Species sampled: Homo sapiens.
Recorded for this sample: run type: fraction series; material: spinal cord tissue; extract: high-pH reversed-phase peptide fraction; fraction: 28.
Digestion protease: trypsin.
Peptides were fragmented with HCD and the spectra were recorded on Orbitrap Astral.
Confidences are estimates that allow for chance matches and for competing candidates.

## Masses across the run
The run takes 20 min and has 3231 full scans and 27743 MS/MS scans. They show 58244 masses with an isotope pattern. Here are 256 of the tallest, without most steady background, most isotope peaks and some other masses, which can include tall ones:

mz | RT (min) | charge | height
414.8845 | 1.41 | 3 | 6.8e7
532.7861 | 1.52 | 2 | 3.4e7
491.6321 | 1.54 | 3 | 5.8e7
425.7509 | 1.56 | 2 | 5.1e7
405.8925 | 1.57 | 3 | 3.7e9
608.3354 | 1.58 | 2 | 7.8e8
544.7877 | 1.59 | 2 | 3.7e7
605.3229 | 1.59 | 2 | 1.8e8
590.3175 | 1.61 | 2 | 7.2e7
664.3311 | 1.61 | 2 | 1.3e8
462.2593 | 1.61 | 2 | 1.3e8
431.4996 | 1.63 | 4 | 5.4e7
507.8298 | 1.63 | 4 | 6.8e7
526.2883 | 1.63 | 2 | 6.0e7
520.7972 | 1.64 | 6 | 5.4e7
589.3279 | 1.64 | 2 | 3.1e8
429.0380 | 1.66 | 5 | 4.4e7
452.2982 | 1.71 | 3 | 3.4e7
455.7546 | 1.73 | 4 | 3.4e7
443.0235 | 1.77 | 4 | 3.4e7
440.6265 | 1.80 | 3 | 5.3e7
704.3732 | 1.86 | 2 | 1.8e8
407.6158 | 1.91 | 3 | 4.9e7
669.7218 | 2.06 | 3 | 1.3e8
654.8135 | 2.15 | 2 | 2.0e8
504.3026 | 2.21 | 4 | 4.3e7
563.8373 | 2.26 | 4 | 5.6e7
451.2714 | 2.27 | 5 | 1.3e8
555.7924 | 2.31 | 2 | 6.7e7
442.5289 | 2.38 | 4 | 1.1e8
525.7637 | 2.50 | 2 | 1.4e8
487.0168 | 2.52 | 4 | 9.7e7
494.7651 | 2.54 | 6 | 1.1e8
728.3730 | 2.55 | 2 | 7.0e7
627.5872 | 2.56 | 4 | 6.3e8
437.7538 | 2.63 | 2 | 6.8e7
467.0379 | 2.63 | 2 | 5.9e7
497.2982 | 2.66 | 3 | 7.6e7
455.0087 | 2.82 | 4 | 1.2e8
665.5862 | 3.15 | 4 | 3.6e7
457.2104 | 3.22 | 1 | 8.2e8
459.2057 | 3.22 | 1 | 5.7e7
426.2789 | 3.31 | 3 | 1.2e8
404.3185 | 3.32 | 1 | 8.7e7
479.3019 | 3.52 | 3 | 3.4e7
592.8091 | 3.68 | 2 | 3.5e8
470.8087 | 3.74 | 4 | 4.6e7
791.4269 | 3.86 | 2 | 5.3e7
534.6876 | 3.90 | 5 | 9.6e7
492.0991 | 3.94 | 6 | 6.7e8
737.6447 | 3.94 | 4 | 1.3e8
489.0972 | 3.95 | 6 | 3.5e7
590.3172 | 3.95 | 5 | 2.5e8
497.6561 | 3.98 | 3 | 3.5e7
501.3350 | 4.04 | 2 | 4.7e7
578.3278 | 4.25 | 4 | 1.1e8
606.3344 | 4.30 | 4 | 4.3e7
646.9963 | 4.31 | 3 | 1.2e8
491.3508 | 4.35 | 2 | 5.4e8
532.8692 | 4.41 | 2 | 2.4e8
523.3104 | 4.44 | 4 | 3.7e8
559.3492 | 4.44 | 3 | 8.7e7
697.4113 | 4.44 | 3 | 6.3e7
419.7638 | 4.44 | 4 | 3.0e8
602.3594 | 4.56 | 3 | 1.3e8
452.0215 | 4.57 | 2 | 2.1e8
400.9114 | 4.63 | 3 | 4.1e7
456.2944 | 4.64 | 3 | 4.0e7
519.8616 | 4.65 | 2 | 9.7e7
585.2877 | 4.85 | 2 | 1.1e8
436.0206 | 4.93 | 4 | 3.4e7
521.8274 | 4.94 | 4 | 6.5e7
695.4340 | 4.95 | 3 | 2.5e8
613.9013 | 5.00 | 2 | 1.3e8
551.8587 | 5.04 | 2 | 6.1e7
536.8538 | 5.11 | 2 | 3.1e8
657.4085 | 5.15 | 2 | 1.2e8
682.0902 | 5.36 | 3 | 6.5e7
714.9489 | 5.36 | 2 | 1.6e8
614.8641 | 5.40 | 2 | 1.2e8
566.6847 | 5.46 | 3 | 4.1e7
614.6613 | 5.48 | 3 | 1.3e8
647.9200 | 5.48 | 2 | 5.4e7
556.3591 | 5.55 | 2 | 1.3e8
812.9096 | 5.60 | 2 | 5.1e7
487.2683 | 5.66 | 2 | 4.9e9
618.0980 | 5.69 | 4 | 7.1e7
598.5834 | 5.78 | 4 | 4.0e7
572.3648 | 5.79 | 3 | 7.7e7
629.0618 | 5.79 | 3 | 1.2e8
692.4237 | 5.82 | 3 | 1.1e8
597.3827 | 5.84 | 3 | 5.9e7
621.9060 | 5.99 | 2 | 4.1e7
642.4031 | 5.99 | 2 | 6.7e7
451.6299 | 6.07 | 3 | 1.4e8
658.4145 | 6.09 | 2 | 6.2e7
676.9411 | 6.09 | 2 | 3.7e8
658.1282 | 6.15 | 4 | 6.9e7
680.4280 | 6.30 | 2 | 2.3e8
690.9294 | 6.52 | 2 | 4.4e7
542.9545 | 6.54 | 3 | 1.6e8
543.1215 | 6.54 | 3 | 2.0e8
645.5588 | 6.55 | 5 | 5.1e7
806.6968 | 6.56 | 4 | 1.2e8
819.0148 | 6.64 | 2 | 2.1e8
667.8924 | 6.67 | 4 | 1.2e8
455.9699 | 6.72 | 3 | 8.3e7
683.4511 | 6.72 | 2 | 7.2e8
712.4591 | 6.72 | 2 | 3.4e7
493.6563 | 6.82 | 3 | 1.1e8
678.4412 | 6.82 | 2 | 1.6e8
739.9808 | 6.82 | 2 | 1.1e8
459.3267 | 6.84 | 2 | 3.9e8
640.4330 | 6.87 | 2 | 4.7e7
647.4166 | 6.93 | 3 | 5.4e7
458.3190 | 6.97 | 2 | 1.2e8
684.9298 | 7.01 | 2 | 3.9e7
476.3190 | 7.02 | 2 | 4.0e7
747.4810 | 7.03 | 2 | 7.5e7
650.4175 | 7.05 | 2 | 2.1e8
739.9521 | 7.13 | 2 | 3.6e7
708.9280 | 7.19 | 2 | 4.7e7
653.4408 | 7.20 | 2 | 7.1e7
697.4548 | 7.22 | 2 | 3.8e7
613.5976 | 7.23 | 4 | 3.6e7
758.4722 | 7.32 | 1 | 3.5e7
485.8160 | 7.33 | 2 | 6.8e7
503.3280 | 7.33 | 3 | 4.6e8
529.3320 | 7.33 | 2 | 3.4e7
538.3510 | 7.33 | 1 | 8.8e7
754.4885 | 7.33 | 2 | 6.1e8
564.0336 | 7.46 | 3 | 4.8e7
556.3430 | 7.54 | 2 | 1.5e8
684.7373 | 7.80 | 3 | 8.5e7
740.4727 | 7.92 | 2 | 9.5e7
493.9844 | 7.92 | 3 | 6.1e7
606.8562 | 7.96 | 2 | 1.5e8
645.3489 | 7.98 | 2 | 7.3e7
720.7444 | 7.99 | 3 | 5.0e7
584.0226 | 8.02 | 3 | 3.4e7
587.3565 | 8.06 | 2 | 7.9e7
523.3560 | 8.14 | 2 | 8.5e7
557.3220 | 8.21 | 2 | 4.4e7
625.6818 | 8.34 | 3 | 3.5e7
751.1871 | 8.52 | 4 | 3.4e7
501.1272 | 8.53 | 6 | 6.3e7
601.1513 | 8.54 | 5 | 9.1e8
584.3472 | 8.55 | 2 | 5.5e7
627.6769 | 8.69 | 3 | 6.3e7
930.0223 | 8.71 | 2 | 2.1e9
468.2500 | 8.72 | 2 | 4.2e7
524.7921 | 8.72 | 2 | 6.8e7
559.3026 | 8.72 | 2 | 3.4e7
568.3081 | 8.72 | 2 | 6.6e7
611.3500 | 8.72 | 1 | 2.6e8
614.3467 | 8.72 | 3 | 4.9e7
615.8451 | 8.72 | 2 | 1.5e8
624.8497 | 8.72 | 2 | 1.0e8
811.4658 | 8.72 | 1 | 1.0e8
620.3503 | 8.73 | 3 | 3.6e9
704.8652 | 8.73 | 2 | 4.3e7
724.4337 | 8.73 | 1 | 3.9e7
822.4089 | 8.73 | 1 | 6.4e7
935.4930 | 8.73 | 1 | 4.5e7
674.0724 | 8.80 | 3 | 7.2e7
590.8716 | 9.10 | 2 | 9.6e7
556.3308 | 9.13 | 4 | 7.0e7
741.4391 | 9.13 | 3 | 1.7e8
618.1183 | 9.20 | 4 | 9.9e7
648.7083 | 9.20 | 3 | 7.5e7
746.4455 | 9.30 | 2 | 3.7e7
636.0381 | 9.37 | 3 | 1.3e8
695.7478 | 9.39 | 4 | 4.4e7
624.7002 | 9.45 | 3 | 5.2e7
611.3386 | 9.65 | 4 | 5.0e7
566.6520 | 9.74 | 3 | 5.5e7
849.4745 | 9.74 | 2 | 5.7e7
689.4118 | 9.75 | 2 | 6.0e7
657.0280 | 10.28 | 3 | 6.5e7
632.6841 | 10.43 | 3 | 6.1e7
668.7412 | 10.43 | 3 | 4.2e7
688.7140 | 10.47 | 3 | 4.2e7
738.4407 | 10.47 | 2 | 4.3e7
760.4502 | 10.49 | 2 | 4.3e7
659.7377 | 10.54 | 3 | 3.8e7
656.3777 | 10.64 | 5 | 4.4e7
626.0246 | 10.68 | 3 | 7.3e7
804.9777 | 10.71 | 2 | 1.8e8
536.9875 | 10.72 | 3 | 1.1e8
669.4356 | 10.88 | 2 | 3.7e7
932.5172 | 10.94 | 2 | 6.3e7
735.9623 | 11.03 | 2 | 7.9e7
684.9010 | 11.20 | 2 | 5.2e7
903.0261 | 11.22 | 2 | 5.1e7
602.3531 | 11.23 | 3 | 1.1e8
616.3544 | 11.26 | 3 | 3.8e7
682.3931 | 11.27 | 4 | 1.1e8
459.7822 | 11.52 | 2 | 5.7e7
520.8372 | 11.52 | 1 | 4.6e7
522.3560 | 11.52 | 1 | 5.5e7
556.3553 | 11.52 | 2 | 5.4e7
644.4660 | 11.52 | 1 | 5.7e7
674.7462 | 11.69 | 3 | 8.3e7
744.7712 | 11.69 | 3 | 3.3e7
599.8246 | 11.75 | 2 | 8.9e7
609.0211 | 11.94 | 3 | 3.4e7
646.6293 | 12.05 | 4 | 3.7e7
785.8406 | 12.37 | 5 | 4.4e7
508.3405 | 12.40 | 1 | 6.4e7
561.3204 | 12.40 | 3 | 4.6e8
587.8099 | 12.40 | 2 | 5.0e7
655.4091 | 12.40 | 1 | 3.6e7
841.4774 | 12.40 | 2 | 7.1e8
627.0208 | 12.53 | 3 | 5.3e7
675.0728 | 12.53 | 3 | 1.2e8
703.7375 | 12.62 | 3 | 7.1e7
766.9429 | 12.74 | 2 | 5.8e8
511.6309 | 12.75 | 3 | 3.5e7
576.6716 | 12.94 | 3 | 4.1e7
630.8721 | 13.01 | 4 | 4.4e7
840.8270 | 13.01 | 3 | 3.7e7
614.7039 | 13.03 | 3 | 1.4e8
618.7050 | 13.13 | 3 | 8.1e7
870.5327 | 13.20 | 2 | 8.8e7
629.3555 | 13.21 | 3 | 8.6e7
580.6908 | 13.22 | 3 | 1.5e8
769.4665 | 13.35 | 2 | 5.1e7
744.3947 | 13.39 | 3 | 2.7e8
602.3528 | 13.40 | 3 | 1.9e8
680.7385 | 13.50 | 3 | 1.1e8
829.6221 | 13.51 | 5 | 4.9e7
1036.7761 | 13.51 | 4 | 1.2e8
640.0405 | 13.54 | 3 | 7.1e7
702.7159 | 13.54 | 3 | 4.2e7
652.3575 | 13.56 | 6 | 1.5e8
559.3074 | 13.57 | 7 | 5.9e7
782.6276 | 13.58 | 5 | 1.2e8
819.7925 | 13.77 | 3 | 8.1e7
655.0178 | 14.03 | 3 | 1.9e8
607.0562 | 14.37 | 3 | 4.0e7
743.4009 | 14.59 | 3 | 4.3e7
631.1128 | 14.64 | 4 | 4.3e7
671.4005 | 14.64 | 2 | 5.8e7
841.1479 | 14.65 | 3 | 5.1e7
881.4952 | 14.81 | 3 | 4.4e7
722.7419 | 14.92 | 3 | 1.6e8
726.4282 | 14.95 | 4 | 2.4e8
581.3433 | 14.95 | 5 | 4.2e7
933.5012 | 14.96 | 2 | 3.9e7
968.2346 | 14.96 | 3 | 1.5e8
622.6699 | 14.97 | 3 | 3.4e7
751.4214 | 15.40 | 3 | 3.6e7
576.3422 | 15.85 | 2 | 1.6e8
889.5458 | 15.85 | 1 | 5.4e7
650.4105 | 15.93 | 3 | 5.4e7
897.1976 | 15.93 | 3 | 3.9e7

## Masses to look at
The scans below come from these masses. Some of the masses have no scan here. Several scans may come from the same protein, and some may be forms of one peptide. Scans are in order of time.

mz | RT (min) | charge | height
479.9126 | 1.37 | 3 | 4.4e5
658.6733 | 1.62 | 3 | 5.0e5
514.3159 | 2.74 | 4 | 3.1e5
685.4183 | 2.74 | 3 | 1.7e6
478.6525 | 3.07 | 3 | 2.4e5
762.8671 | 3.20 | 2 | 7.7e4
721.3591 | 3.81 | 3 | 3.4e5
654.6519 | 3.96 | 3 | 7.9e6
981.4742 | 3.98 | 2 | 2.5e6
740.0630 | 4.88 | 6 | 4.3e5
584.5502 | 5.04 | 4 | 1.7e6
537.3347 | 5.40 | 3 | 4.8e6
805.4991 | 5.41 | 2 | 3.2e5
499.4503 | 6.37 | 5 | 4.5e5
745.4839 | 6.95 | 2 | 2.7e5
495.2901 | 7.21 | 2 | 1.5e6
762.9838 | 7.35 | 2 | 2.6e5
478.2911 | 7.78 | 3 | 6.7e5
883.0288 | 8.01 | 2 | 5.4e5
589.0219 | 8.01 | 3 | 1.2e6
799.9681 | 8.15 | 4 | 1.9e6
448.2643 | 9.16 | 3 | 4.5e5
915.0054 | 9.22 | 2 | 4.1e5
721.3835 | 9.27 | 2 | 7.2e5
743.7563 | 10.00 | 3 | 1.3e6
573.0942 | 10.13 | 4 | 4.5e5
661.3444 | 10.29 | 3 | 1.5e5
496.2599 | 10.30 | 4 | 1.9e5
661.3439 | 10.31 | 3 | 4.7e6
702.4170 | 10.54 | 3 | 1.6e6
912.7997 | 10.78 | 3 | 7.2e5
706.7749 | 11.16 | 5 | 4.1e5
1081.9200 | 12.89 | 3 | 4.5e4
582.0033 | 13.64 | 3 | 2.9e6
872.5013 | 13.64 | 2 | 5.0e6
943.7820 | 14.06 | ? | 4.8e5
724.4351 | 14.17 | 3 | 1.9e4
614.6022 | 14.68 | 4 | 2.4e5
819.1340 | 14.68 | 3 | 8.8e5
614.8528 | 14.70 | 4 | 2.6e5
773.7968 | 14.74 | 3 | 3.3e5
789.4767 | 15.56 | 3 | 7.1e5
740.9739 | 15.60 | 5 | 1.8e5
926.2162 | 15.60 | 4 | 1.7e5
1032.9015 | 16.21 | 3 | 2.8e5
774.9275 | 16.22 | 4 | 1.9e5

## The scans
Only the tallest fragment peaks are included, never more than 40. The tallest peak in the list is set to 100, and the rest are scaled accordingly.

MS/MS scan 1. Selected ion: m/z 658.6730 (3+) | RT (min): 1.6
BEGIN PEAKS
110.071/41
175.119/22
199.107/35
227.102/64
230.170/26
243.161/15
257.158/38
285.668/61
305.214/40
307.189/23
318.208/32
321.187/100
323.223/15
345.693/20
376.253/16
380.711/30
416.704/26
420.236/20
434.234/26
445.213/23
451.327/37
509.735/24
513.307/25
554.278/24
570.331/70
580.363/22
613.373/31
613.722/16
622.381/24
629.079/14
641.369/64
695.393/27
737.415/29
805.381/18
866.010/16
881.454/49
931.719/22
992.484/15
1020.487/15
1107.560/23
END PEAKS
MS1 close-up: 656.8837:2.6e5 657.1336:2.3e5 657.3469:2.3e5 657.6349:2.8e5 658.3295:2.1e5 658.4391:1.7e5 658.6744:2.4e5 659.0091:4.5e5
Ions assigned: 110.071 -> imm H; 199.107 -> internal PE-CO; 227.102 -> internal PE; 257.158 -> b2(2+); 285.668 -> b3(2+); 305.214 -> whole tag; 321.187 -> b4(2+); 376.253 -> b1; 434.234 -> b6(2+); 451.327 -> y1; 513.307 -> b2; 554.278 -> y7(2+); 570.331 -> b3; 580.363 -> y2; 613.373 -> a4; 641.369 -> b4; 695.393 -> y3; 881.454 -> y5; 992.484 -> y6-H2O; 1107.560 -> y7
Putative IDs: {"[+304.2071]-AHGAPEPEGEDEK[+304.2071]": "99%"}

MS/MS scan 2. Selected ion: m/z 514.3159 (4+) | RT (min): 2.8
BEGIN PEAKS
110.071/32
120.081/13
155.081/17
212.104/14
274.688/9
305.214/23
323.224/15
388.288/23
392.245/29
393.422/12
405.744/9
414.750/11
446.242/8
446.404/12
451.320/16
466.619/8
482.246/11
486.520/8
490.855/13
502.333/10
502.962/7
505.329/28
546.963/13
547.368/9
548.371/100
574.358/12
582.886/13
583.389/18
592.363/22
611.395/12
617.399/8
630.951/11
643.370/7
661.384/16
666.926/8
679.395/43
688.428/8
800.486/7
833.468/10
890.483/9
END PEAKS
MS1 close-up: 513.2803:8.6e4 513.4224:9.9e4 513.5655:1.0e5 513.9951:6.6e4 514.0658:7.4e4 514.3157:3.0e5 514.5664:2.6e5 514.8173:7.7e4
Ions assigned: 155.081 -> internal PG; 212.104 -> internal PGG; 274.688 -> y2(2+); 305.214 -> whole tag; 392.245 -> b1; 451.320 -> y1; 505.329 -> b2; 548.371 -> y2; 574.358 -> b3-H2O; 582.886 -> y5(2+); 583.389 -> y5(2+) 13C; 592.363 -> b3; 611.395 -> y6(2+); 661.384 -> b4-H2O; 679.395 -> b4; 688.428 -> y8(2+); 833.468 -> b6; 890.483 -> b7
Putative IDs: {"[+304.2071]-SLSSPGGPSK[+304.2071]PK[+304.2071]": "99%"}

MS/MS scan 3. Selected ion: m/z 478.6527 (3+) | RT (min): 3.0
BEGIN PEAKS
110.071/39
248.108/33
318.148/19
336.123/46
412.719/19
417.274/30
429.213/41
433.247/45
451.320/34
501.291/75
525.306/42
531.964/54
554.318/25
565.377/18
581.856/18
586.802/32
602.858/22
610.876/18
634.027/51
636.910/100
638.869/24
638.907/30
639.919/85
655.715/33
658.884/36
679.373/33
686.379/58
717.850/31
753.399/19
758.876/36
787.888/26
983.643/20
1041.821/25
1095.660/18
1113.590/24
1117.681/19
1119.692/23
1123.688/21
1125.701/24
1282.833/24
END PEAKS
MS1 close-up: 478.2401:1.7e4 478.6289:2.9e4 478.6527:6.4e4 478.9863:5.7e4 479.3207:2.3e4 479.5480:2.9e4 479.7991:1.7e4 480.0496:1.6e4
Ions assigned: no ion series assigned
Putative IDs: no confident match

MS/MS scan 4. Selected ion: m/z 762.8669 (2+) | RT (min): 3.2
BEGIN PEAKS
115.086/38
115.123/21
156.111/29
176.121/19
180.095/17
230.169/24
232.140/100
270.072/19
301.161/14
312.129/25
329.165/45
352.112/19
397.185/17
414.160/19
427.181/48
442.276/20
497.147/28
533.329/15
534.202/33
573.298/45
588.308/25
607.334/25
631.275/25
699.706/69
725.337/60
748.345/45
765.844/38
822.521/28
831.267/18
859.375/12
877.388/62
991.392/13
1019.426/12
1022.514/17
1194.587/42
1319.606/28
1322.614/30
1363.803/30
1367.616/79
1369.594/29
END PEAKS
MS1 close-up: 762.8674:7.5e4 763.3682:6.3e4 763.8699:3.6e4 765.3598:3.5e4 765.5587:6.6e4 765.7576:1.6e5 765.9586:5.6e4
Ions assigned: 232.140 -> y2; 533.329 -> b2; 588.308 -> y5; 748.345 -> y6; 859.375 -> y7-H2O; 877.388 -> y7
Putative IDs: {"[+304.2071]-DIDEC[+57.0215]LQN[+0.9840]GR": "95%"}

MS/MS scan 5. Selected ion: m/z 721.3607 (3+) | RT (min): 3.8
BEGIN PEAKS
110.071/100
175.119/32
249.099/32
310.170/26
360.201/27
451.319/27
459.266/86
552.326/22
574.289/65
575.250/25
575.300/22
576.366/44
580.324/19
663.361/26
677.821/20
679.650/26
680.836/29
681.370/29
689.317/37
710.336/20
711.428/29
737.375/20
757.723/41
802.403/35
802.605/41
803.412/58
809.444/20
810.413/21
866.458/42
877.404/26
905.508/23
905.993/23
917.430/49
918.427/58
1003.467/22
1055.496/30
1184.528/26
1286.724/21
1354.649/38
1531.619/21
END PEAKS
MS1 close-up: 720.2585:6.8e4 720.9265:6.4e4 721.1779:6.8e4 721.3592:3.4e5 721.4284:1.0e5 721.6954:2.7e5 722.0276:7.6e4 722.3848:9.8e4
Ions assigned: 110.071 -> imm H; 175.119 -> y1; 360.201 -> y3; 459.266 -> y4; 552.326 -> a3; 574.289 -> y5; 580.324 -> b3; 663.361 -> b4-H2O; 680.836 -> b10(2+); 681.370 -> b4; 689.317 -> y6; 737.375 -> b11(2+); 802.403 -> y7; 809.444 -> b5; 866.458 -> b6; 877.404 -> y16-NH3(2+); 917.430 -> y8
Putative IDs: {"[+304.2071]-STSTQGLEHDLDDVNAR": "99%"}

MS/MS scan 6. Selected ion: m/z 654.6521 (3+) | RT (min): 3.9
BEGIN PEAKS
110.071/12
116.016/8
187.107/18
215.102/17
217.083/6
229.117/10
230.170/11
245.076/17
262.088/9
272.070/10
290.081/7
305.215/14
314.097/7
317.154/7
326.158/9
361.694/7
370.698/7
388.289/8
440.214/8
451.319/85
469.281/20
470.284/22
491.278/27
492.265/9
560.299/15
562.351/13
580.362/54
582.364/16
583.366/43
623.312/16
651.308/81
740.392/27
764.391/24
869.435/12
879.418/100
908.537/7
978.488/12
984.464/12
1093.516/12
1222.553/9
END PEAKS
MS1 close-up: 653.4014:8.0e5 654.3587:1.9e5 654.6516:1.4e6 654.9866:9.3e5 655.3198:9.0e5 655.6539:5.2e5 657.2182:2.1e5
Ions assigned: 187.107 -> internal DV-CO; 215.102 -> internal DV; 217.083 -> internal DE-CO; 229.117 -> internal ID; 245.076 -> internal DE; 272.070 -> internal EC[+57.0215]-H2O; 290.081 -> internal EC[+57.0215]; 305.215 -> whole tag; 361.694 -> y3-H2O(2+); 370.698 -> y3(2+); 451.319 -> y1; 491.278 -> b2; 562.351 -> y2-H2O; 580.362 -> y2; 623.312 -> a3; 651.308 -> b3; 740.392 -> y3; 764.391 -> b4; 869.435 -> y4; 879.418 -> b5; 978.488 -> b6; 984.464 -> y5; 1093.516 -> b7; 1222.553 -> b8
Putative IDs: {"[+304.2071]-GEC[+57.0215]IDVDEC[+57.0215]EK[+304.2071]": "99%"}

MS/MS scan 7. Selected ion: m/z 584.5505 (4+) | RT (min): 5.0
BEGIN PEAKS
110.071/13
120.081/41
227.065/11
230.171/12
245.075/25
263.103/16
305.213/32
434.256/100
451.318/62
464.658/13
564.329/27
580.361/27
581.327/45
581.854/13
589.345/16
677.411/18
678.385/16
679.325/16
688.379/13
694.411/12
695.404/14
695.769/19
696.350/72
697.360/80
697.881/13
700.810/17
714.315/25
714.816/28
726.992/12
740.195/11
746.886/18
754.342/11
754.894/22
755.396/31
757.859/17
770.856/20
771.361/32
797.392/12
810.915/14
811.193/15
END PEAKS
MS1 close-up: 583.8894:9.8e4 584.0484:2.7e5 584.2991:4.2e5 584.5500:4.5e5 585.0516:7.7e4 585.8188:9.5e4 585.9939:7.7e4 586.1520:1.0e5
Ions assigned: 120.081 -> imm F; 227.065 -> internal DE-H2O; 245.075 -> internal DE; 263.103 -> internal FD; 305.213 -> whole tag; 434.256 -> b1; 451.318 -> y1; 580.361 -> y2; 581.327 -> b2; 589.345 -> y7(2+); 688.379 -> y9-H2O(2+); 696.350 -> b3; 714.315 -> b9(2+); 714.816 -> b9(2+) 13C; 754.894 -> y10(2+); 755.396 -> y10(2+) 13C; 770.856 -> b10(2+); 771.361 -> b10(2+) 13C
Putative IDs: {"[+304.2071]-EFDEDSEDRLVNEK[+304.2071] at M+2": "99%"}

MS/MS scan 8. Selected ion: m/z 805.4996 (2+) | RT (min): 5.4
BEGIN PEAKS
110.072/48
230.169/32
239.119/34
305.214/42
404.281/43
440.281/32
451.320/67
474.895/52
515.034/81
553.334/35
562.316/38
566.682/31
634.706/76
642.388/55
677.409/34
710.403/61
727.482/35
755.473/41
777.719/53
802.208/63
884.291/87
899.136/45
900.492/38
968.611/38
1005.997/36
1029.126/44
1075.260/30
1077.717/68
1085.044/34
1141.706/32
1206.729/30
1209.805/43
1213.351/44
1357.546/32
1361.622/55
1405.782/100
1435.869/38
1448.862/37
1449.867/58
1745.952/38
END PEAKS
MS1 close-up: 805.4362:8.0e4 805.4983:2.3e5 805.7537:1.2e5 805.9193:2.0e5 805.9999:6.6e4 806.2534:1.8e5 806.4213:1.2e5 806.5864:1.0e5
Ions assigned: 110.072 -> imm H; 305.214 -> whole tag; 404.281 -> b1; 451.320 -> y1; 553.334 -> y6(2+); 642.388 -> b3; 727.482 -> a4; 755.473 -> b4; 968.611 -> y5; 1206.729 -> y7
Putative IDs: {"[+304.2071]-VTHLYQLK[+304.2071]": "99%"}

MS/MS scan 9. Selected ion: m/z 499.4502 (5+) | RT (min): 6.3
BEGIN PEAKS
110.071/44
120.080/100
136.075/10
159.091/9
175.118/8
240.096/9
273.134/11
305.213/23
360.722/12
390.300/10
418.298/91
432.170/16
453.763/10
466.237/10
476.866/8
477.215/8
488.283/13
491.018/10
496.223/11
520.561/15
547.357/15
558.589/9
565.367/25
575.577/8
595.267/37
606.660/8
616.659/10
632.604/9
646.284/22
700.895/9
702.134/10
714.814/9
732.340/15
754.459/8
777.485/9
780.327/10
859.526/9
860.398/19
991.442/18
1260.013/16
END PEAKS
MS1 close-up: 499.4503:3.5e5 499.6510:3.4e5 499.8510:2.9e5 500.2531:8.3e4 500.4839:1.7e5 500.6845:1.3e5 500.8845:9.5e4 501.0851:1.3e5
Ions assigned: 110.071 -> imm H; 120.080 -> imm F; 136.075 -> imm Y; 175.118 -> y1; 305.213 -> whole tag; 390.300 -> a1; 418.298 -> b1; 432.170 -> internal MHY; 466.237 -> y3; 496.223 -> y7(2+); 520.561 -> y11(3+); 547.357 -> b2-H2O; 565.367 -> b2; 646.284 -> y9(2+); 714.814 -> y10(2+); 732.340 -> y5; 780.327 -> y11(2+); 860.398 -> y6; 991.442 -> y7
Putative IDs: {"[+304.2071]-LFQQIMHYHMQHEQYR": "99%"}

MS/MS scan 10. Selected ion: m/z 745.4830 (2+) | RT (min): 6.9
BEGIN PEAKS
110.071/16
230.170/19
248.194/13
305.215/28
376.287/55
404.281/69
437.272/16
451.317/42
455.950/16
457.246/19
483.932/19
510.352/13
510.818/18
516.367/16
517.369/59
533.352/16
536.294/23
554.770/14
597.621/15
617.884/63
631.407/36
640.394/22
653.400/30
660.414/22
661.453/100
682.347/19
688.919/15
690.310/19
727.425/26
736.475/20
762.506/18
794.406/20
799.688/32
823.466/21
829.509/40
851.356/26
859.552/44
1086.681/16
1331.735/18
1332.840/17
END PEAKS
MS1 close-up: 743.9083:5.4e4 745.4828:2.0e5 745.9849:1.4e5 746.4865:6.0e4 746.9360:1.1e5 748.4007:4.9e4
Ions assigned: 305.215 -> whole tag; 376.287 -> a1; 404.281 -> b1; 451.317 -> y1; 517.369 -> b2; 631.407 -> b3; 661.453 -> y3; 736.475 -> precursor-H2O(2+); 762.506 -> y4; 829.509 -> b5; 859.552 -> y5; 1086.681 -> y7
Putative IDs: {"[+304.2071]-VLNPTPIK[+304.2071]": "99%"}

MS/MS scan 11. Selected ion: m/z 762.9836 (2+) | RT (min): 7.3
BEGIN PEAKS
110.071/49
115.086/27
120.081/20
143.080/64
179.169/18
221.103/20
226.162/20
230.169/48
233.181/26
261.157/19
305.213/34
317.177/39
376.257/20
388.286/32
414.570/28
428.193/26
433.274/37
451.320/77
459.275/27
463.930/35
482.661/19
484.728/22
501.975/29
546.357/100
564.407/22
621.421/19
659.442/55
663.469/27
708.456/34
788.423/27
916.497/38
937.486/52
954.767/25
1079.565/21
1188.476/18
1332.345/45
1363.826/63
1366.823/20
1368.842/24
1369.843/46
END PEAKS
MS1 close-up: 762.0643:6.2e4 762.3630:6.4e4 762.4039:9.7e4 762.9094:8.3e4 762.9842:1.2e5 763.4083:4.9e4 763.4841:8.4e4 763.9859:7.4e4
Ions assigned: 305.213 -> whole tag; 433.274 -> b2; 451.320 -> y1; 546.357 -> b3; 564.407 -> y2; 621.421 -> y3; 659.442 -> b4; 708.456 -> y4
Putative IDs: {"[+304.2071]-GALLGTSGLK[+304.2071]": "99%"}

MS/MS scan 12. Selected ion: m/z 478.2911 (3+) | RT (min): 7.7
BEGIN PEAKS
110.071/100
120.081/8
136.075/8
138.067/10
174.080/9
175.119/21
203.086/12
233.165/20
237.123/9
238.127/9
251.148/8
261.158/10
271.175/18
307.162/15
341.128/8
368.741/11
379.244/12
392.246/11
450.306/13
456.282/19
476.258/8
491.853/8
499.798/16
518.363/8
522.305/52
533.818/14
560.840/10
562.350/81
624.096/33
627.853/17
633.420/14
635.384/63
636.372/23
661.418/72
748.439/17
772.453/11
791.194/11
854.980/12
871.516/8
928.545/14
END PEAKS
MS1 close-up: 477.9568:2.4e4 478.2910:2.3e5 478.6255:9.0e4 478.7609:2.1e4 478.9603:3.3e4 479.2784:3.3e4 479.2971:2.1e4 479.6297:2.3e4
Ions assigned: 110.071 -> imm H; 120.081 -> imm F; 175.119 -> y1; 233.165 -> internal FI-CO; 251.148 -> internal HL; 261.158 -> internal FI; 271.175 -> y2-NH3; 392.246 -> b1; 456.282 -> b6(2+); 499.798 -> b7(2+); 522.305 -> y4; 562.350 -> b3; 633.420 -> a4; 635.384 -> y5; 661.418 -> b4; 772.453 -> y6; 871.516 -> y7; 928.545 -> y8
Putative IDs: {"[+304.2071]-SLGVHLSFIR": "99%"}

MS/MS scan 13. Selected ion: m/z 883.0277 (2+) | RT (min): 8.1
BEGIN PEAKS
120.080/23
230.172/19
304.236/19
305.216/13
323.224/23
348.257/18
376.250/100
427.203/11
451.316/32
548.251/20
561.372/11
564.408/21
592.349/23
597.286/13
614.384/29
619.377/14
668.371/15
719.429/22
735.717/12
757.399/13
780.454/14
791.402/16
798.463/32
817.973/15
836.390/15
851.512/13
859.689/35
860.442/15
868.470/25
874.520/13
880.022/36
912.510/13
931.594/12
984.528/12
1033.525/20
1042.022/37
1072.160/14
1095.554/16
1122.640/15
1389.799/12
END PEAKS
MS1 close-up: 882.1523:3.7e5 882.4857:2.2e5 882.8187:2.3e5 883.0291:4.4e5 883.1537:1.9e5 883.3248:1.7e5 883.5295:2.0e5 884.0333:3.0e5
Ions assigned: 348.257 -> a1; 376.250 -> b1; 451.316 -> y1; 614.384 -> y2; 780.454 -> y4-H2O; 798.463 -> y4; 874.520 -> precursor-NH3(2+); 912.510 -> y5; 1122.640 -> y7; 1389.799 -> y10
Putative IDs: {"[+304.2071]-APLGPLNPSYK[+304.2071]": "99%"}

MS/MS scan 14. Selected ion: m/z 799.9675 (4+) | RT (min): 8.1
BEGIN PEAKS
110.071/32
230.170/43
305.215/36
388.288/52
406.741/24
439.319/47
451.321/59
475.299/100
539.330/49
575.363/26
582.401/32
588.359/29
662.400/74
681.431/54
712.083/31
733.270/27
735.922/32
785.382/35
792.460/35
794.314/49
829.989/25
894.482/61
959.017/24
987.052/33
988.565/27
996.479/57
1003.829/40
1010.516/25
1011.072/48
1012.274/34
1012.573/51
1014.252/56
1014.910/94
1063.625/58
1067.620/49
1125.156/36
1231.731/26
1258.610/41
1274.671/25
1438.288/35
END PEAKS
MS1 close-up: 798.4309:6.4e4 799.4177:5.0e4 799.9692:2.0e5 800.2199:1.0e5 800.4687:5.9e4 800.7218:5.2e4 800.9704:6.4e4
Ions assigned: 305.215 -> whole tag; 451.321 -> y1; 475.299 -> b3(2+); 539.330 -> b4(2+); 662.400 -> b6(2+); 681.431 -> y3; 712.083 -> b10(3+); 829.989 -> y9(2+); 1011.072 -> y12(2+); 1063.625 -> y7; 1067.620 -> b10(2+)
Putative IDs: {"[+304.2071]-K[+304.2071]PDQVFQSYK[+304.2071]PGEVMVK[+304.2071]": "99%"}

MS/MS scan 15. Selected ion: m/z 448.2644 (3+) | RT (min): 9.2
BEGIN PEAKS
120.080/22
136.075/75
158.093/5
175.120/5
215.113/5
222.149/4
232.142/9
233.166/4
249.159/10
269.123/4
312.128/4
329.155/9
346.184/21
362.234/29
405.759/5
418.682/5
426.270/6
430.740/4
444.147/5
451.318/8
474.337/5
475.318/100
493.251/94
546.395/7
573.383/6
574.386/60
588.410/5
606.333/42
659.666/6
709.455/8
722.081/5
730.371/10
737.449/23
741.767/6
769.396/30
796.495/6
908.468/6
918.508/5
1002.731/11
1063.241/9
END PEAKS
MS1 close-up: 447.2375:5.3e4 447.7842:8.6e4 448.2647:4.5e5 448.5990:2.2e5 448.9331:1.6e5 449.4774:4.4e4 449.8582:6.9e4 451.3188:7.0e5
Ions assigned: 120.080 -> imm F; 136.075 -> imm Y; 158.093 -> y1-NH3; 175.120 -> y1; 215.113 -> y2-NH3; 232.142 -> y2; 329.155 -> y3-NH3; 346.184 -> y3; 362.234 -> b1; 475.318 -> b2; 493.251 -> y4; 546.395 -> a3; 574.386 -> b3; 606.333 -> y5; 709.455 -> a4; 737.449 -> b4; 769.396 -> y6
Putative IDs: {"[+304.2071]-GIVYIFNGR": "99%"}

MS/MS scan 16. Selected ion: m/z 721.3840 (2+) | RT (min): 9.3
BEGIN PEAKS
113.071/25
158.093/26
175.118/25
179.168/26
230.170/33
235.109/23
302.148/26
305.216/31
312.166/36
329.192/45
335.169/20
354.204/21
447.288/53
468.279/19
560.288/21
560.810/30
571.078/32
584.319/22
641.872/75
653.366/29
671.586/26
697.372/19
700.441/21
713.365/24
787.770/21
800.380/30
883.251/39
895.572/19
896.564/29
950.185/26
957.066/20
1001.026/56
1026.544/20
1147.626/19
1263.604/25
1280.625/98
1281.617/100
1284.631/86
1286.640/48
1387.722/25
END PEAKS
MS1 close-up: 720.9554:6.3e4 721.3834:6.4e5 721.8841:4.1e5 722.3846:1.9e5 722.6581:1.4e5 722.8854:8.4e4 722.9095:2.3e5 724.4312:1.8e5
Ions assigned: 158.093 -> y1-NH3; 175.118 -> y1; 305.216 -> whole tag; 312.166 -> y3-NH3; 329.192 -> y3; 584.319 -> a2; 800.380 -> b4; 1026.544 -> b6
Putative IDs: {"[+304.2071]-C[+57.0215]FGMLLSPGR": "90%"}

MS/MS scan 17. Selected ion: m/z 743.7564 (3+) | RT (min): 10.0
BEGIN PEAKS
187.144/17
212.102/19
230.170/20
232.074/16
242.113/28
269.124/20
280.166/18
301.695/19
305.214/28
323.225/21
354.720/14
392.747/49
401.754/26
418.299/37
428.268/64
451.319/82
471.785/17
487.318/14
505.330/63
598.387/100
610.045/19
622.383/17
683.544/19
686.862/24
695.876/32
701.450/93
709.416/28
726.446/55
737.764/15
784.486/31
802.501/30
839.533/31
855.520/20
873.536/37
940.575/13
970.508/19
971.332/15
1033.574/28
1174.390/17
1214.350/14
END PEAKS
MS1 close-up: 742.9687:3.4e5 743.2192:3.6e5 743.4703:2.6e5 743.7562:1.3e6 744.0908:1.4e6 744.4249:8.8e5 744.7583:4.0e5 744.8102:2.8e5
Ions assigned: 232.074 -> internal AC[+57.0215]; 305.214 -> whole tag; 418.299 -> b1; 451.319 -> y1; 487.318 -> b2-H2O; 505.330 -> b2; 598.387 -> y2; 701.450 -> b4; 709.416 -> y3-NH3; 726.446 -> y3; 784.486 -> b5-H2O; 802.501 -> b5; 839.533 -> y4; 855.520 -> b6-H2O; 873.536 -> b6; 940.575 -> y5; 1033.574 -> b7
Putative IDs: {"[+304.2071]-LSPVTAC[+57.0215]AGQTLQFK[+304.2071]": "99%"}

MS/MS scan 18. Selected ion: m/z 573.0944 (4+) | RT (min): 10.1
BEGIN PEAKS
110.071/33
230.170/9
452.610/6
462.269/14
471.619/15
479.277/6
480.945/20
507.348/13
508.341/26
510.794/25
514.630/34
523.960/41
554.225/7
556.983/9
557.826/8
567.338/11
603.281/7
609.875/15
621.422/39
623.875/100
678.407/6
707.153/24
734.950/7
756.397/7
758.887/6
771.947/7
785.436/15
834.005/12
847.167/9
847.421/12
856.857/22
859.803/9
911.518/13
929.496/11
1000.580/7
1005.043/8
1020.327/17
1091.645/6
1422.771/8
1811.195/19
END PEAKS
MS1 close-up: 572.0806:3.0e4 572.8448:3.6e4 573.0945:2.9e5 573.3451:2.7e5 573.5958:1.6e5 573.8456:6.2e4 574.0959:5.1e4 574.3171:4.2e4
Ions assigned: 110.071 -> imm H; 462.269 -> y10(3+); 480.945 -> b10(3+); 508.341 -> y2; 510.794 -> b6(2+); 523.960 -> b11(3+); 556.983 -> b12(3+); 567.338 -> b7(2+); 621.422 -> y3; 623.875 -> b8(2+); 785.436 -> b11(2+); 911.518 -> b14-NH3(2+)
Putative IDs: {"[+304.2071]-IFRPSDLIHGEVLGK[+304.2071]": "99%"}

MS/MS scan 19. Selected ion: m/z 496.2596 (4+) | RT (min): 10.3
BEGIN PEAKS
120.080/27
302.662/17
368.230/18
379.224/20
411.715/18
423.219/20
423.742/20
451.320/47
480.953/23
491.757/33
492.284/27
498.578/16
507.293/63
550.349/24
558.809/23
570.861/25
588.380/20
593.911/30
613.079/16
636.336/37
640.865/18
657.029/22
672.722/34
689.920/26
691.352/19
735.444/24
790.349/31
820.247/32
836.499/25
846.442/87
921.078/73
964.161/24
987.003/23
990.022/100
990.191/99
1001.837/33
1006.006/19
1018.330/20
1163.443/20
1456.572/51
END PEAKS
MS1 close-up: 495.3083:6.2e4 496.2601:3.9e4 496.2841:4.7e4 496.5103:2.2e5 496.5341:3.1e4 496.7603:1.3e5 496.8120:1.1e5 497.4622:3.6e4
Ions assigned: 120.080 -> imm F; 368.230 -> y3(2+); 451.320 -> y1; 491.757 -> precursor-H2O(4+); 492.284 -> y5(2+); 507.293 -> b2; 588.380 -> y2; 636.336 -> b3; 735.444 -> y3; 836.499 -> y4
Putative IDs: {"[+304.2071]-AMETMMFTFHK[+304.2071]": "99%"}

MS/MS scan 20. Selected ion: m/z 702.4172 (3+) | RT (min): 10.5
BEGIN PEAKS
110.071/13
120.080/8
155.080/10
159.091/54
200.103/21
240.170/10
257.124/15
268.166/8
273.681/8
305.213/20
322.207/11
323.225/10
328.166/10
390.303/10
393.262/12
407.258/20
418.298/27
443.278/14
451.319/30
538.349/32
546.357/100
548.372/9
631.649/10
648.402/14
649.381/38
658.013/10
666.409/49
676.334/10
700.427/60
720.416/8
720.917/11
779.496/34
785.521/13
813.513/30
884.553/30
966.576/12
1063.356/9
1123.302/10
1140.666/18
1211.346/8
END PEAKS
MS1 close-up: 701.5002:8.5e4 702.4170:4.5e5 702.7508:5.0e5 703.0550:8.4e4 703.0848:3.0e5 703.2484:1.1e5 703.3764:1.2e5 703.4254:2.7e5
Ions assigned: 155.080 -> internal PG; 159.091 -> imm W; 200.103 -> internal AQ; 257.124 -> internal QQ; 268.166 -> internal PGI; 305.213 -> whole tag; 390.303 -> a1; 418.298 -> b1; 451.319 -> y1; 538.349 -> y2; 546.357 -> b2; 648.402 -> y3-H2O; 649.381 -> y3-NH3; 666.409 -> y3; 700.427 -> b4; 779.496 -> y4; 785.521 -> a5; 813.513 -> b5; 884.553 -> b6; 1140.666 -> b8
Putative IDs: {"[+304.2071]-LQPGIAQQWIQSK[+304.2071]": "99%"}

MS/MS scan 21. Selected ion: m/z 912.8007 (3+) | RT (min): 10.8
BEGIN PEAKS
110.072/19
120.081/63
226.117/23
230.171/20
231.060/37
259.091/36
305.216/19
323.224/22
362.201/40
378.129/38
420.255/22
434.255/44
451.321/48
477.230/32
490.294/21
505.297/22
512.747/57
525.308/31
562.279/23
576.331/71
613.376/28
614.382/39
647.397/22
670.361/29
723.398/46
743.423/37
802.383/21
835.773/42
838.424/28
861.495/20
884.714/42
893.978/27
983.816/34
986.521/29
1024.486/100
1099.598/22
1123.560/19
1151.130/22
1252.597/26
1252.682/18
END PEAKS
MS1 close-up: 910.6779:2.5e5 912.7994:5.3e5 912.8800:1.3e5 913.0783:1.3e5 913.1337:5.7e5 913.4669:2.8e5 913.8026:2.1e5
Ions assigned: 120.081 -> imm F; 231.060 -> internal DD; 259.091 -> internal EE; 305.216 -> whole tag; 378.129 -> internal FDD; 434.255 -> b1; 451.321 -> y1; 505.297 -> b2; 576.331 -> b3; 614.382 -> y2; 723.398 -> b4; 743.423 -> y3; 838.424 -> b5; 986.521 -> y5; 1024.486 -> b7; 1099.598 -> y6; 1123.560 -> b8; 1252.597 -> b9
Putative IDs: {"[+304.2071]-EAAFDDAVEERVINEEYK[+304.2071] at M+1": "70%", "[+304.2071]-EAAFDDAVEERVIN[+0.9840]EEYK[+304.2071]": "20%"}
Deamidation and a 13C precursor both add about 1 Da.

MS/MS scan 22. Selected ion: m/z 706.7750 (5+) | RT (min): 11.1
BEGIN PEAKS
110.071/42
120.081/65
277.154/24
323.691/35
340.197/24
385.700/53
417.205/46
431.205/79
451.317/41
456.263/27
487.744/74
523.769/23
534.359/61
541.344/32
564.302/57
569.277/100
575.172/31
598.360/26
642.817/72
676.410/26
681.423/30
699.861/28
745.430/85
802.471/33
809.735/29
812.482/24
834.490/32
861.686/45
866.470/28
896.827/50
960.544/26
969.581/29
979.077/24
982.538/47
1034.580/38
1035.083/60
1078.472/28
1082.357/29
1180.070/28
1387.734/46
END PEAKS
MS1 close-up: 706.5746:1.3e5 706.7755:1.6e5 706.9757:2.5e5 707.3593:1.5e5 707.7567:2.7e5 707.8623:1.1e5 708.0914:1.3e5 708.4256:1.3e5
Ions assigned: 110.071 -> imm H; 120.081 -> imm F; 431.205 -> b4(2+); 451.317 -> y1; 487.744 -> b5(2+); 534.359 -> y2-CH4SO; 541.344 -> b2; 569.277 -> b6(2+); 598.360 -> y2; 642.817 -> b7(2+); 745.430 -> y3; 982.538 -> y14(2+)
Putative IDs: {"[+304.2071]-VHC[+57.0215]C[+57.0215]LYFIPATGHSLRPLDIEFM[+15.9949]K[+304.2071] at M+1": "90%"}

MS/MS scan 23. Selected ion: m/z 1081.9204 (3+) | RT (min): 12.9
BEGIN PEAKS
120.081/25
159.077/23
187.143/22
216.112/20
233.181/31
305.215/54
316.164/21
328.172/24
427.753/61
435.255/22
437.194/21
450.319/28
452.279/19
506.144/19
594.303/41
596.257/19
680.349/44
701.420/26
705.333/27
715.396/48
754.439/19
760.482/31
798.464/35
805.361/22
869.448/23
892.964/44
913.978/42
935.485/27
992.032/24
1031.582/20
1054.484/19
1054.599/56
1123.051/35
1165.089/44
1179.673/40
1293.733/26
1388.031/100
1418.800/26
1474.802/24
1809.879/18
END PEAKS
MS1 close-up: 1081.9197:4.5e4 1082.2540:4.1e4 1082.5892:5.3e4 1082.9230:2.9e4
Ions assigned: 305.215 -> whole tag; 701.420 -> y3; 798.464 -> y4; 869.448 -> b5; 913.978 -> y15(2+); 1179.673 -> y8; 1474.802 -> b12
Putative IDs: {"[+304.2071]-YSWGAPLAIGPGGHDAPLGPLNPSYK[+304.2071]": "55%", "another sequence or form": "45%"}

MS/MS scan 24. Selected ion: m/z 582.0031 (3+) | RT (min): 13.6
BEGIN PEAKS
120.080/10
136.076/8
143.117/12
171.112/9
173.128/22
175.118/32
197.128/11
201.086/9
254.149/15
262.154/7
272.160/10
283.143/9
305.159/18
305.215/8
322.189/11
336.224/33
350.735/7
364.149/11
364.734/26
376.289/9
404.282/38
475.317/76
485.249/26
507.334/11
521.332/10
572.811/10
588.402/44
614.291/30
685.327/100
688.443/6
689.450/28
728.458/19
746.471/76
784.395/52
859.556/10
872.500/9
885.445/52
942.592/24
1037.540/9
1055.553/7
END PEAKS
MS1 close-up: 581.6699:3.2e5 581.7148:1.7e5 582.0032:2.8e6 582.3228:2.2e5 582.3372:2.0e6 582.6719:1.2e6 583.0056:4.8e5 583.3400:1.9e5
Ions assigned: 120.080 -> imm F; 136.076 -> imm Y; 143.117 -> internal GL-CO; 171.112 -> internal GL; 175.118 -> y1; 201.086 -> internal AE; 254.149 -> internal LTG-H2O; 272.160 -> internal LTG; 305.159 -> y2-NH3; 305.215 -> whole tag; 322.189 -> y2; 364.149 -> internal AEY; 376.289 -> a1; 404.282 -> b1; 475.317 -> b2; 485.249 -> y3; 588.402 -> b3; 614.291 -> y4; 685.327 -> y5; 689.450 -> b4; 728.458 -> b5-H2O; 746.471 -> b5; 784.395 -> y6; 859.556 -> b6; 872.500 -> precursor(2+); 885.445 -> y7; 942.592 -> b7-H2O; 1037.540 -> y9-H2O; 1055.553 -> y9
Putative IDs: {"[+304.2071]-VALTGLTVAEYFR": "99%"}

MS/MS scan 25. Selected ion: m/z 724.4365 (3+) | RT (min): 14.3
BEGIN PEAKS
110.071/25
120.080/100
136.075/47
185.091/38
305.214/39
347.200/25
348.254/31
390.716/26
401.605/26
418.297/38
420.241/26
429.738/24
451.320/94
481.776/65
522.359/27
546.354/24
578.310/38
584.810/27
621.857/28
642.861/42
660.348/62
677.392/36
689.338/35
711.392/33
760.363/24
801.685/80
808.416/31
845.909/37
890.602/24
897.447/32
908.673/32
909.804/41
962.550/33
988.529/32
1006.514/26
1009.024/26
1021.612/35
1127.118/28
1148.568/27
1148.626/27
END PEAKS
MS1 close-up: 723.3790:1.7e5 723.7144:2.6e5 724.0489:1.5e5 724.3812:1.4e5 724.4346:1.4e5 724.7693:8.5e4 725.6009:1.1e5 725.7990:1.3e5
Ions assigned: 136.075 -> imm Y; 305.214 -> whole tag; 418.297 -> b1; 451.320 -> y1; 522.359 -> y2; 546.354 -> b2; 962.550 -> b6
Putative IDs: {"[+304.2071]-IQVTTDLYQVLAAK[+304.2071]": "90%"}

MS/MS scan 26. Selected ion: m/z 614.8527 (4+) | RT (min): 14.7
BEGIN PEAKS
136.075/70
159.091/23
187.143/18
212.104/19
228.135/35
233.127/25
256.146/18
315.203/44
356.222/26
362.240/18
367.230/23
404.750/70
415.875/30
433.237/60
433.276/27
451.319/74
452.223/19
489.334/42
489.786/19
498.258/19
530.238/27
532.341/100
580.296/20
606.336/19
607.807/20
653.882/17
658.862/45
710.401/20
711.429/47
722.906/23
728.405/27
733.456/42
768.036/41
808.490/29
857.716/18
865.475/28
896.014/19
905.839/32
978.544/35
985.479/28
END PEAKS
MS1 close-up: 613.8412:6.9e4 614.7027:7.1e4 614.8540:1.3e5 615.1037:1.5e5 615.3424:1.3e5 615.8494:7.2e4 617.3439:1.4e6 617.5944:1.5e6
Ions assigned: 136.075 -> imm Y; 159.091 -> imm W; 356.222 -> y3(2+); 362.240 -> b1; 404.750 -> y4(2+); 433.276 -> b2; 451.319 -> y1; 532.341 -> b3; 711.429 -> y3; 808.490 -> y4; 978.544 -> b6
Putative IDs: {"[+304.2071]-GAVPWYTINLDLPPYK[+304.2071] at M+1": "90%"}

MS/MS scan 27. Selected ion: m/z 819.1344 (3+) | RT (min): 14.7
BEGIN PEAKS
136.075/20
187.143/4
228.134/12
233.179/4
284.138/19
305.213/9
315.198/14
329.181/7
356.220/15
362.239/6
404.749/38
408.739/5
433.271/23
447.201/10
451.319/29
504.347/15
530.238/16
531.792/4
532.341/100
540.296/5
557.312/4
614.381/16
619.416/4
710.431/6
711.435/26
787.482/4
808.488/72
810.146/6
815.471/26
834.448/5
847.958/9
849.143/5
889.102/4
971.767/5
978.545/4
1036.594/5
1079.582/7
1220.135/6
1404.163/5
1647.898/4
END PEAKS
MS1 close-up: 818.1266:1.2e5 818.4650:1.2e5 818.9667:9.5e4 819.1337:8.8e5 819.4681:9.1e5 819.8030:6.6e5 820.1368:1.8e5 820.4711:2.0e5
Ions assigned: 136.075 -> imm Y; 228.134 -> internal IN; 284.138 -> internal PW; 305.213 -> whole tag; 329.181 -> internal TIN; 356.220 -> y3(2+); 362.239 -> b1; 404.749 -> y4(2+); 433.271 -> b2; 447.201 -> internal PWY; 451.319 -> y1; 504.347 -> a3; 532.341 -> b3; 614.381 -> y2; 711.435 -> y3; 808.488 -> y4; 815.471 -> b5; 978.545 -> b6; 1036.594 -> y6; 1079.582 -> b7; 1647.898 -> b12
Putative IDs: {"[+304.2071]-GAVPWYTINLDLPPYK[+304.2071]": "99%"}

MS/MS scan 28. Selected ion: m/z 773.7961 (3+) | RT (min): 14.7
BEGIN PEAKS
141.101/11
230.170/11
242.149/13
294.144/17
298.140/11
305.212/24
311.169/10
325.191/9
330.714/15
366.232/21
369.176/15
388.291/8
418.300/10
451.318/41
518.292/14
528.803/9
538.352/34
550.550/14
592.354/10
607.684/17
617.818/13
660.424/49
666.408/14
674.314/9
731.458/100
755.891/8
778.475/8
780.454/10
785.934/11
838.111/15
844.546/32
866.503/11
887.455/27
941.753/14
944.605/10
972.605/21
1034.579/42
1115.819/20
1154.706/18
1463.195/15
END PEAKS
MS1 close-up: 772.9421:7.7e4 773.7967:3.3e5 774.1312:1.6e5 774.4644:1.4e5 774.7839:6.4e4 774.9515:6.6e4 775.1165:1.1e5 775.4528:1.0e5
Ions assigned: 242.149 -> internal LQ; 298.140 -> internal PAE; 305.212 -> whole tag; 325.191 -> y3-NH3(2+); 369.176 -> internal PAEA; 418.300 -> b1; 451.318 -> y1; 538.352 -> y2; 660.424 -> b3; 666.408 -> y3; 731.458 -> b4; 844.546 -> b5; 944.605 -> a6; 972.605 -> b6; 1034.579 -> y7; 1154.706 -> b8-H2O
Putative IDs: {"[+304.2071]-LLEALQLSLPAEAQSK[+304.2071]": "99%"}

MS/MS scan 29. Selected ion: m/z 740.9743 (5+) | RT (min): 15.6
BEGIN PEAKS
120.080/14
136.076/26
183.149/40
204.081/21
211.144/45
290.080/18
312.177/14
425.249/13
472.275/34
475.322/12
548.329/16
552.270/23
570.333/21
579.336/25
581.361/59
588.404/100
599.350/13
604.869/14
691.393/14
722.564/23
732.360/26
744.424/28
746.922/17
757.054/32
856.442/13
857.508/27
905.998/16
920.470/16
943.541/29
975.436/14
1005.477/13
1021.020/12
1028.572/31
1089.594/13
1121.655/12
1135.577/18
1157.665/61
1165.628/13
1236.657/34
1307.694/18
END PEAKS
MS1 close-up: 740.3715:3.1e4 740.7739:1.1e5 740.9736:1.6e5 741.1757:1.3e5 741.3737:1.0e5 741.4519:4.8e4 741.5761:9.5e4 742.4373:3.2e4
Ions assigned: 136.076 -> imm Y; 312.177 -> y2; 581.361 -> b2; 744.424 -> b3; 857.508 -> b4; 1028.572 -> b6; 1165.628 -> y10; 1236.657 -> y11; 1307.694 -> y12
Putative IDs: {"[+304.2071]-LYYLNGIEC[+57.0215]AASAMEMSAIAAHNAALLAYHR at M+1": "90%"}

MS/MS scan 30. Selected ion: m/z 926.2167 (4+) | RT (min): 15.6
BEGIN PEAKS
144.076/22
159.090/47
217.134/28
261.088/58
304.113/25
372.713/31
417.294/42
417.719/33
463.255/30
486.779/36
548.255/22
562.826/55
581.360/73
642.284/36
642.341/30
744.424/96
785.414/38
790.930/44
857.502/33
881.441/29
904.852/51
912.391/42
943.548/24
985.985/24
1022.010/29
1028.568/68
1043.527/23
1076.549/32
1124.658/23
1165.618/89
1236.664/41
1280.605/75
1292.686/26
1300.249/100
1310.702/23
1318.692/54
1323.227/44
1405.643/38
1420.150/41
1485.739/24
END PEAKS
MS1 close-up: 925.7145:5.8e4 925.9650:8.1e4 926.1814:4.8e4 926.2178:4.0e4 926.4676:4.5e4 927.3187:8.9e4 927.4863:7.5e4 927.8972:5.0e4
Ions assigned: 581.360 -> b2; 642.341 -> y5-NH3; 744.424 -> b3; 857.502 -> b4; 1028.568 -> b6; 1165.618 -> y10; 1236.664 -> y11
Putative IDs: {"[+304.2071]-LYYLNGIEC[+57.0215]AASAMEMSAIAAHNAALLAYHR at M+2": "55%", "another sequence or form": "45%"}

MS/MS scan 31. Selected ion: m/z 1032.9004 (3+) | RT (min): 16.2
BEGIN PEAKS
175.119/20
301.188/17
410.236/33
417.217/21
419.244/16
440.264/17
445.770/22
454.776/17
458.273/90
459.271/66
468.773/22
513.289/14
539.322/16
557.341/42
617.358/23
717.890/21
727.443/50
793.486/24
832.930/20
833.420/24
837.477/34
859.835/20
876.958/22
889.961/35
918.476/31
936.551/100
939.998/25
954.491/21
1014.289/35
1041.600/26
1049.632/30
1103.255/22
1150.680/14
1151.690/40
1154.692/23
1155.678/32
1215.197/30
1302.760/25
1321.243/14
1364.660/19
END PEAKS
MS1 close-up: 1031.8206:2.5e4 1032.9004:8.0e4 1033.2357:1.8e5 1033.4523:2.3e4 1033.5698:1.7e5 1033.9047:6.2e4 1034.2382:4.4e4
Ions assigned: 175.119 -> y1; 440.264 -> y4-H2O; 458.273 -> y4; 557.341 -> y5; 727.443 -> y7; 837.477 -> b5; 936.551 -> b6; 1041.600 -> y10; 1049.632 -> b7; 1150.680 -> b8; 1154.692 -> y11
Putative IDs: {"[+304.2071]-FGLNTVLTTDNSDLFINSIGIVPSVR": "90%"}

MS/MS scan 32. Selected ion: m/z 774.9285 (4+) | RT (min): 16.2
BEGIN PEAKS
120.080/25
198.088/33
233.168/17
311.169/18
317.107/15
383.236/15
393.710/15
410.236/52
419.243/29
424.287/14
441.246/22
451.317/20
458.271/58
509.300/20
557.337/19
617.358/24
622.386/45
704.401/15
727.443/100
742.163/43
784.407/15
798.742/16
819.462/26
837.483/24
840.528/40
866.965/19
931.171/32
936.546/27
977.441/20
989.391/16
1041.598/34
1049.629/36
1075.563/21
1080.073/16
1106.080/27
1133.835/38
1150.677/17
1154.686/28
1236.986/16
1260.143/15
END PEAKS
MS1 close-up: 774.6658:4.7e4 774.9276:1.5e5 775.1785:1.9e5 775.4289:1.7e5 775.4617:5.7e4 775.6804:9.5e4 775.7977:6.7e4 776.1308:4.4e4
The same neutral mass as scan 31, in a different charge state and at about the same time. Shared peaks include scan 31's b6, b7, b8, y4, y5, y7, y10 and y11.
Ions assigned: 120.080 -> imm F; 317.107 -> internal DNS; 424.287 -> a1; 441.246 -> y4-NH3; 458.271 -> y4; 509.300 -> b2; 557.337 -> y5; 622.386 -> b3; 727.443 -> y7; 819.462 -> b5-H2O; 837.483 -> b5; 840.528 -> y8; 936.546 -> b6; 1041.598 -> y10; 1049.629 -> b7; 1150.677 -> b8; 1154.686 -> y11
Putative IDs: {"[+304.2071]-FGLNTVLTTDNSDLFINSIGIVPSVR": "90%"}

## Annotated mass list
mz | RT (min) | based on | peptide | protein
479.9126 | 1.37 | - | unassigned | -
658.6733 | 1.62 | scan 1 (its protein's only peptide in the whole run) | [+304.2071]-AHGAPEPEGEDEK[+304.2071] | NFKBIB (rests on one peptide)
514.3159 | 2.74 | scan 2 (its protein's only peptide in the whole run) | [+304.2071]-SLSSPGGPSK[+304.2071]PK[+304.2071] | ASPSCR1 (rests on one peptide)
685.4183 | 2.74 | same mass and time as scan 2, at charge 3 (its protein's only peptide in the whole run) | [+304.2071]-SLSSPGGPSK[+304.2071]PK[+304.2071] | ASPSCR1 (rests on one peptide)
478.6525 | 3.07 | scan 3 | unassigned | -
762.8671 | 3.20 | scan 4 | [+304.2071]-DIDEC[+57.0215]LQN[+0.9840]GR | FBN1
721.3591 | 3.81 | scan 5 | [+304.2071]-STSTQGLEHDLDDVNAR | DST
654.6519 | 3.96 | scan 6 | [+304.2071]-GEC[+57.0215]IDVDEC[+57.0215]EK[+304.2071] | FBN1
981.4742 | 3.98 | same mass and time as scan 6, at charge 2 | [+304.2071]-GEC[+57.0215]IDVDEC[+57.0215]EK[+304.2071] | FBN1
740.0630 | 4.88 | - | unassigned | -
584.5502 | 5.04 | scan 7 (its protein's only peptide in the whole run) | [+304.2071]-EFDEDSEDRLVNEK[+304.2071] at M+2 | SEPTIN9 (rests on one peptide)
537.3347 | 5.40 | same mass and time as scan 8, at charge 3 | [+304.2071]-VTHLYQLK[+304.2071] | VPS11
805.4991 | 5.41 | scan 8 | [+304.2071]-VTHLYQLK[+304.2071] | VPS11
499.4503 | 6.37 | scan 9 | [+304.2071]-LFQQIMHYHMQHEQYR | VPS11
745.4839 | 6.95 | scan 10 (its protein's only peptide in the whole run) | [+304.2071]-VLNPTPIK[+304.2071] | RHOG (rests on one peptide)
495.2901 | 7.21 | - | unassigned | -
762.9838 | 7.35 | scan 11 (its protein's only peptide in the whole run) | [+304.2071]-GALLGTSGLK[+304.2071] | DAPK3 (rests on one peptide)
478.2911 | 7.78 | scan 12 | [+304.2071]-SLGVHLSFIR | ARFGAP3 (or a close relative)
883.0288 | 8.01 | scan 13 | [+304.2071]-APLGPLNPSYK[+304.2071] | MAP7D2 (or a close relative)
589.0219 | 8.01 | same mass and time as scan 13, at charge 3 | [+304.2071]-APLGPLNPSYK[+304.2071] | MAP7D2 (or a close relative)
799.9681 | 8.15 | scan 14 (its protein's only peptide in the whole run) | [+304.2071]-K[+304.2071]PDQVFQSYK[+304.2071]PGEVMVK[+304.2071] | USP47 (rests on one peptide)
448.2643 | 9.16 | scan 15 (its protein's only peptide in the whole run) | [+304.2071]-GIVYIFNGR | ITGAV (rests on one peptide)
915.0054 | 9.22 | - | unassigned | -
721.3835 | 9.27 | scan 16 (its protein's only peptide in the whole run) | [+304.2071]-C[+57.0215]FGMLLSPGR | RABGAP1L (rests on one peptide)
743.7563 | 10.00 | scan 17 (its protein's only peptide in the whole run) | [+304.2071]-LSPVTAC[+57.0215]AGQTLQFK[+304.2071] | NHLRC2 (rests on one peptide)
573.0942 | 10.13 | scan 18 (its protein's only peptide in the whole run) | [+304.2071]-IFRPSDLIHGEVLGK[+304.2071] | LIMK1 (rests on one peptide)
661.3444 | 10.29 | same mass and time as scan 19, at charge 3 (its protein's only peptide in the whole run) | [+304.2071]-AMETMMFTFHK[+304.2071] | S100A10 (rests on one peptide)
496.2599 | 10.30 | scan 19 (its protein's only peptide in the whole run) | [+304.2071]-AMETMMFTFHK[+304.2071] | S100A10 (rests on one peptide)
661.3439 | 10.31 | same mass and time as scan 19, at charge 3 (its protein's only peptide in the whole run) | [+304.2071]-AMETMMFTFHK[+304.2071] | S100A10 (rests on one peptide)
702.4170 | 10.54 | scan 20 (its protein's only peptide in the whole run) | [+304.2071]-LQPGIAQQWIQSK[+304.2071] | RIPK2 (rests on one peptide)
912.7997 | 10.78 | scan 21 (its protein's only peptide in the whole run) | [+304.2071]-EAAFDDAVEERVINEEYK[+304.2071] at M+1 (uncertain) | RBBP4 (rests on one peptide)
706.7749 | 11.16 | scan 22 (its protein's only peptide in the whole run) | [+304.2071]-VHC[+57.0215]C[+57.0215]LYFIPATGHSLRPLDIEFM[+15.9949]K[+304.2071] at M+1 | SEPTIN9 (rests on one peptide)
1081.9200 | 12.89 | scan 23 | [+304.2071]-YSWGAPLAIGPGGHDAPLGPLNPSYK[+304.2071] (uncertain) | MAP7D2, if the peptide is right
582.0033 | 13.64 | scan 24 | [+304.2071]-VALTGLTVAEYFR | ATP5F1B
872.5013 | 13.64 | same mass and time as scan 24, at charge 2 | [+304.2071]-VALTGLTVAEYFR | ATP5F1B
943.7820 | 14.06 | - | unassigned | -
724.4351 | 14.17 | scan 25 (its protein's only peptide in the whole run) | [+304.2071]-IQVTTDLYQVLAAK[+304.2071] | ADCY6 (rests on one peptide)
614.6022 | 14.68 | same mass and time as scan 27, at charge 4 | [+304.2071]-GAVPWYTINLDLPPYK[+304.2071] | ASAH1
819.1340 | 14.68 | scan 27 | [+304.2071]-GAVPWYTINLDLPPYK[+304.2071] | ASAH1
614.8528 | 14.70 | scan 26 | [+304.2071]-GAVPWYTINLDLPPYK[+304.2071] at M+1 | ASAH1
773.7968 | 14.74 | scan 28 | [+304.2071]-LLEALQLSLPAEAQSK[+304.2071] | ARHGAP6
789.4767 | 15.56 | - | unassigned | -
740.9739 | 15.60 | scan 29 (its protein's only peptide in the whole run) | [+304.2071]-LYYLNGIEC[+57.0215]AASAMEMSAIAAHNAALLAYHR at M+1 | PCYOX1 (rests on one peptide)
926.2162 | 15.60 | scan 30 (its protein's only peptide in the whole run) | [+304.2071]-LYYLNGIEC[+57.0215]AASAMEMSAIAAHNAALLAYHR at M+2 (uncertain) | PCYOX1, if the peptide is right (rests on one peptide)
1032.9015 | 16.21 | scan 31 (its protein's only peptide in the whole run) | [+304.2071]-FGLNTVLTTDNSDLFINSIGIVPSVR | PCYOX1 (rests on one peptide)
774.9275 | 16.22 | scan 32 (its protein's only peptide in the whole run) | [+304.2071]-FGLNTVLTTDNSDLFINSIGIVPSVR | PCYOX1 (rests on one peptide)

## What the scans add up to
- Scans 4 and 6: 2 peptides of Fibrillin-1 (FBN1, P35555). These scans cover residues 486-496 and 530-539 of its 2871 residues.
- Scans 7 and 22: 2 peptides of Septin-9 (SEPTIN9, Q9UHD8). These scans cover residues 408-431 and 477-490 of its 586 residues.
- Scans 8 and 9: 2 peptides of Vacuolar protein sorting-associated protein 11 homolog (VPS11, Q9H270). These scans cover residues 87-94 and 688-703 of its 941 residues.
- Scans 29, 31 and 32: 2 peptides of Prenylcysteine oxidase 1 (PCYOX1, Q9UHG3). These scans cover residues 365-390 and 454-484 of its 505 residues. Scan 30 may belong here too.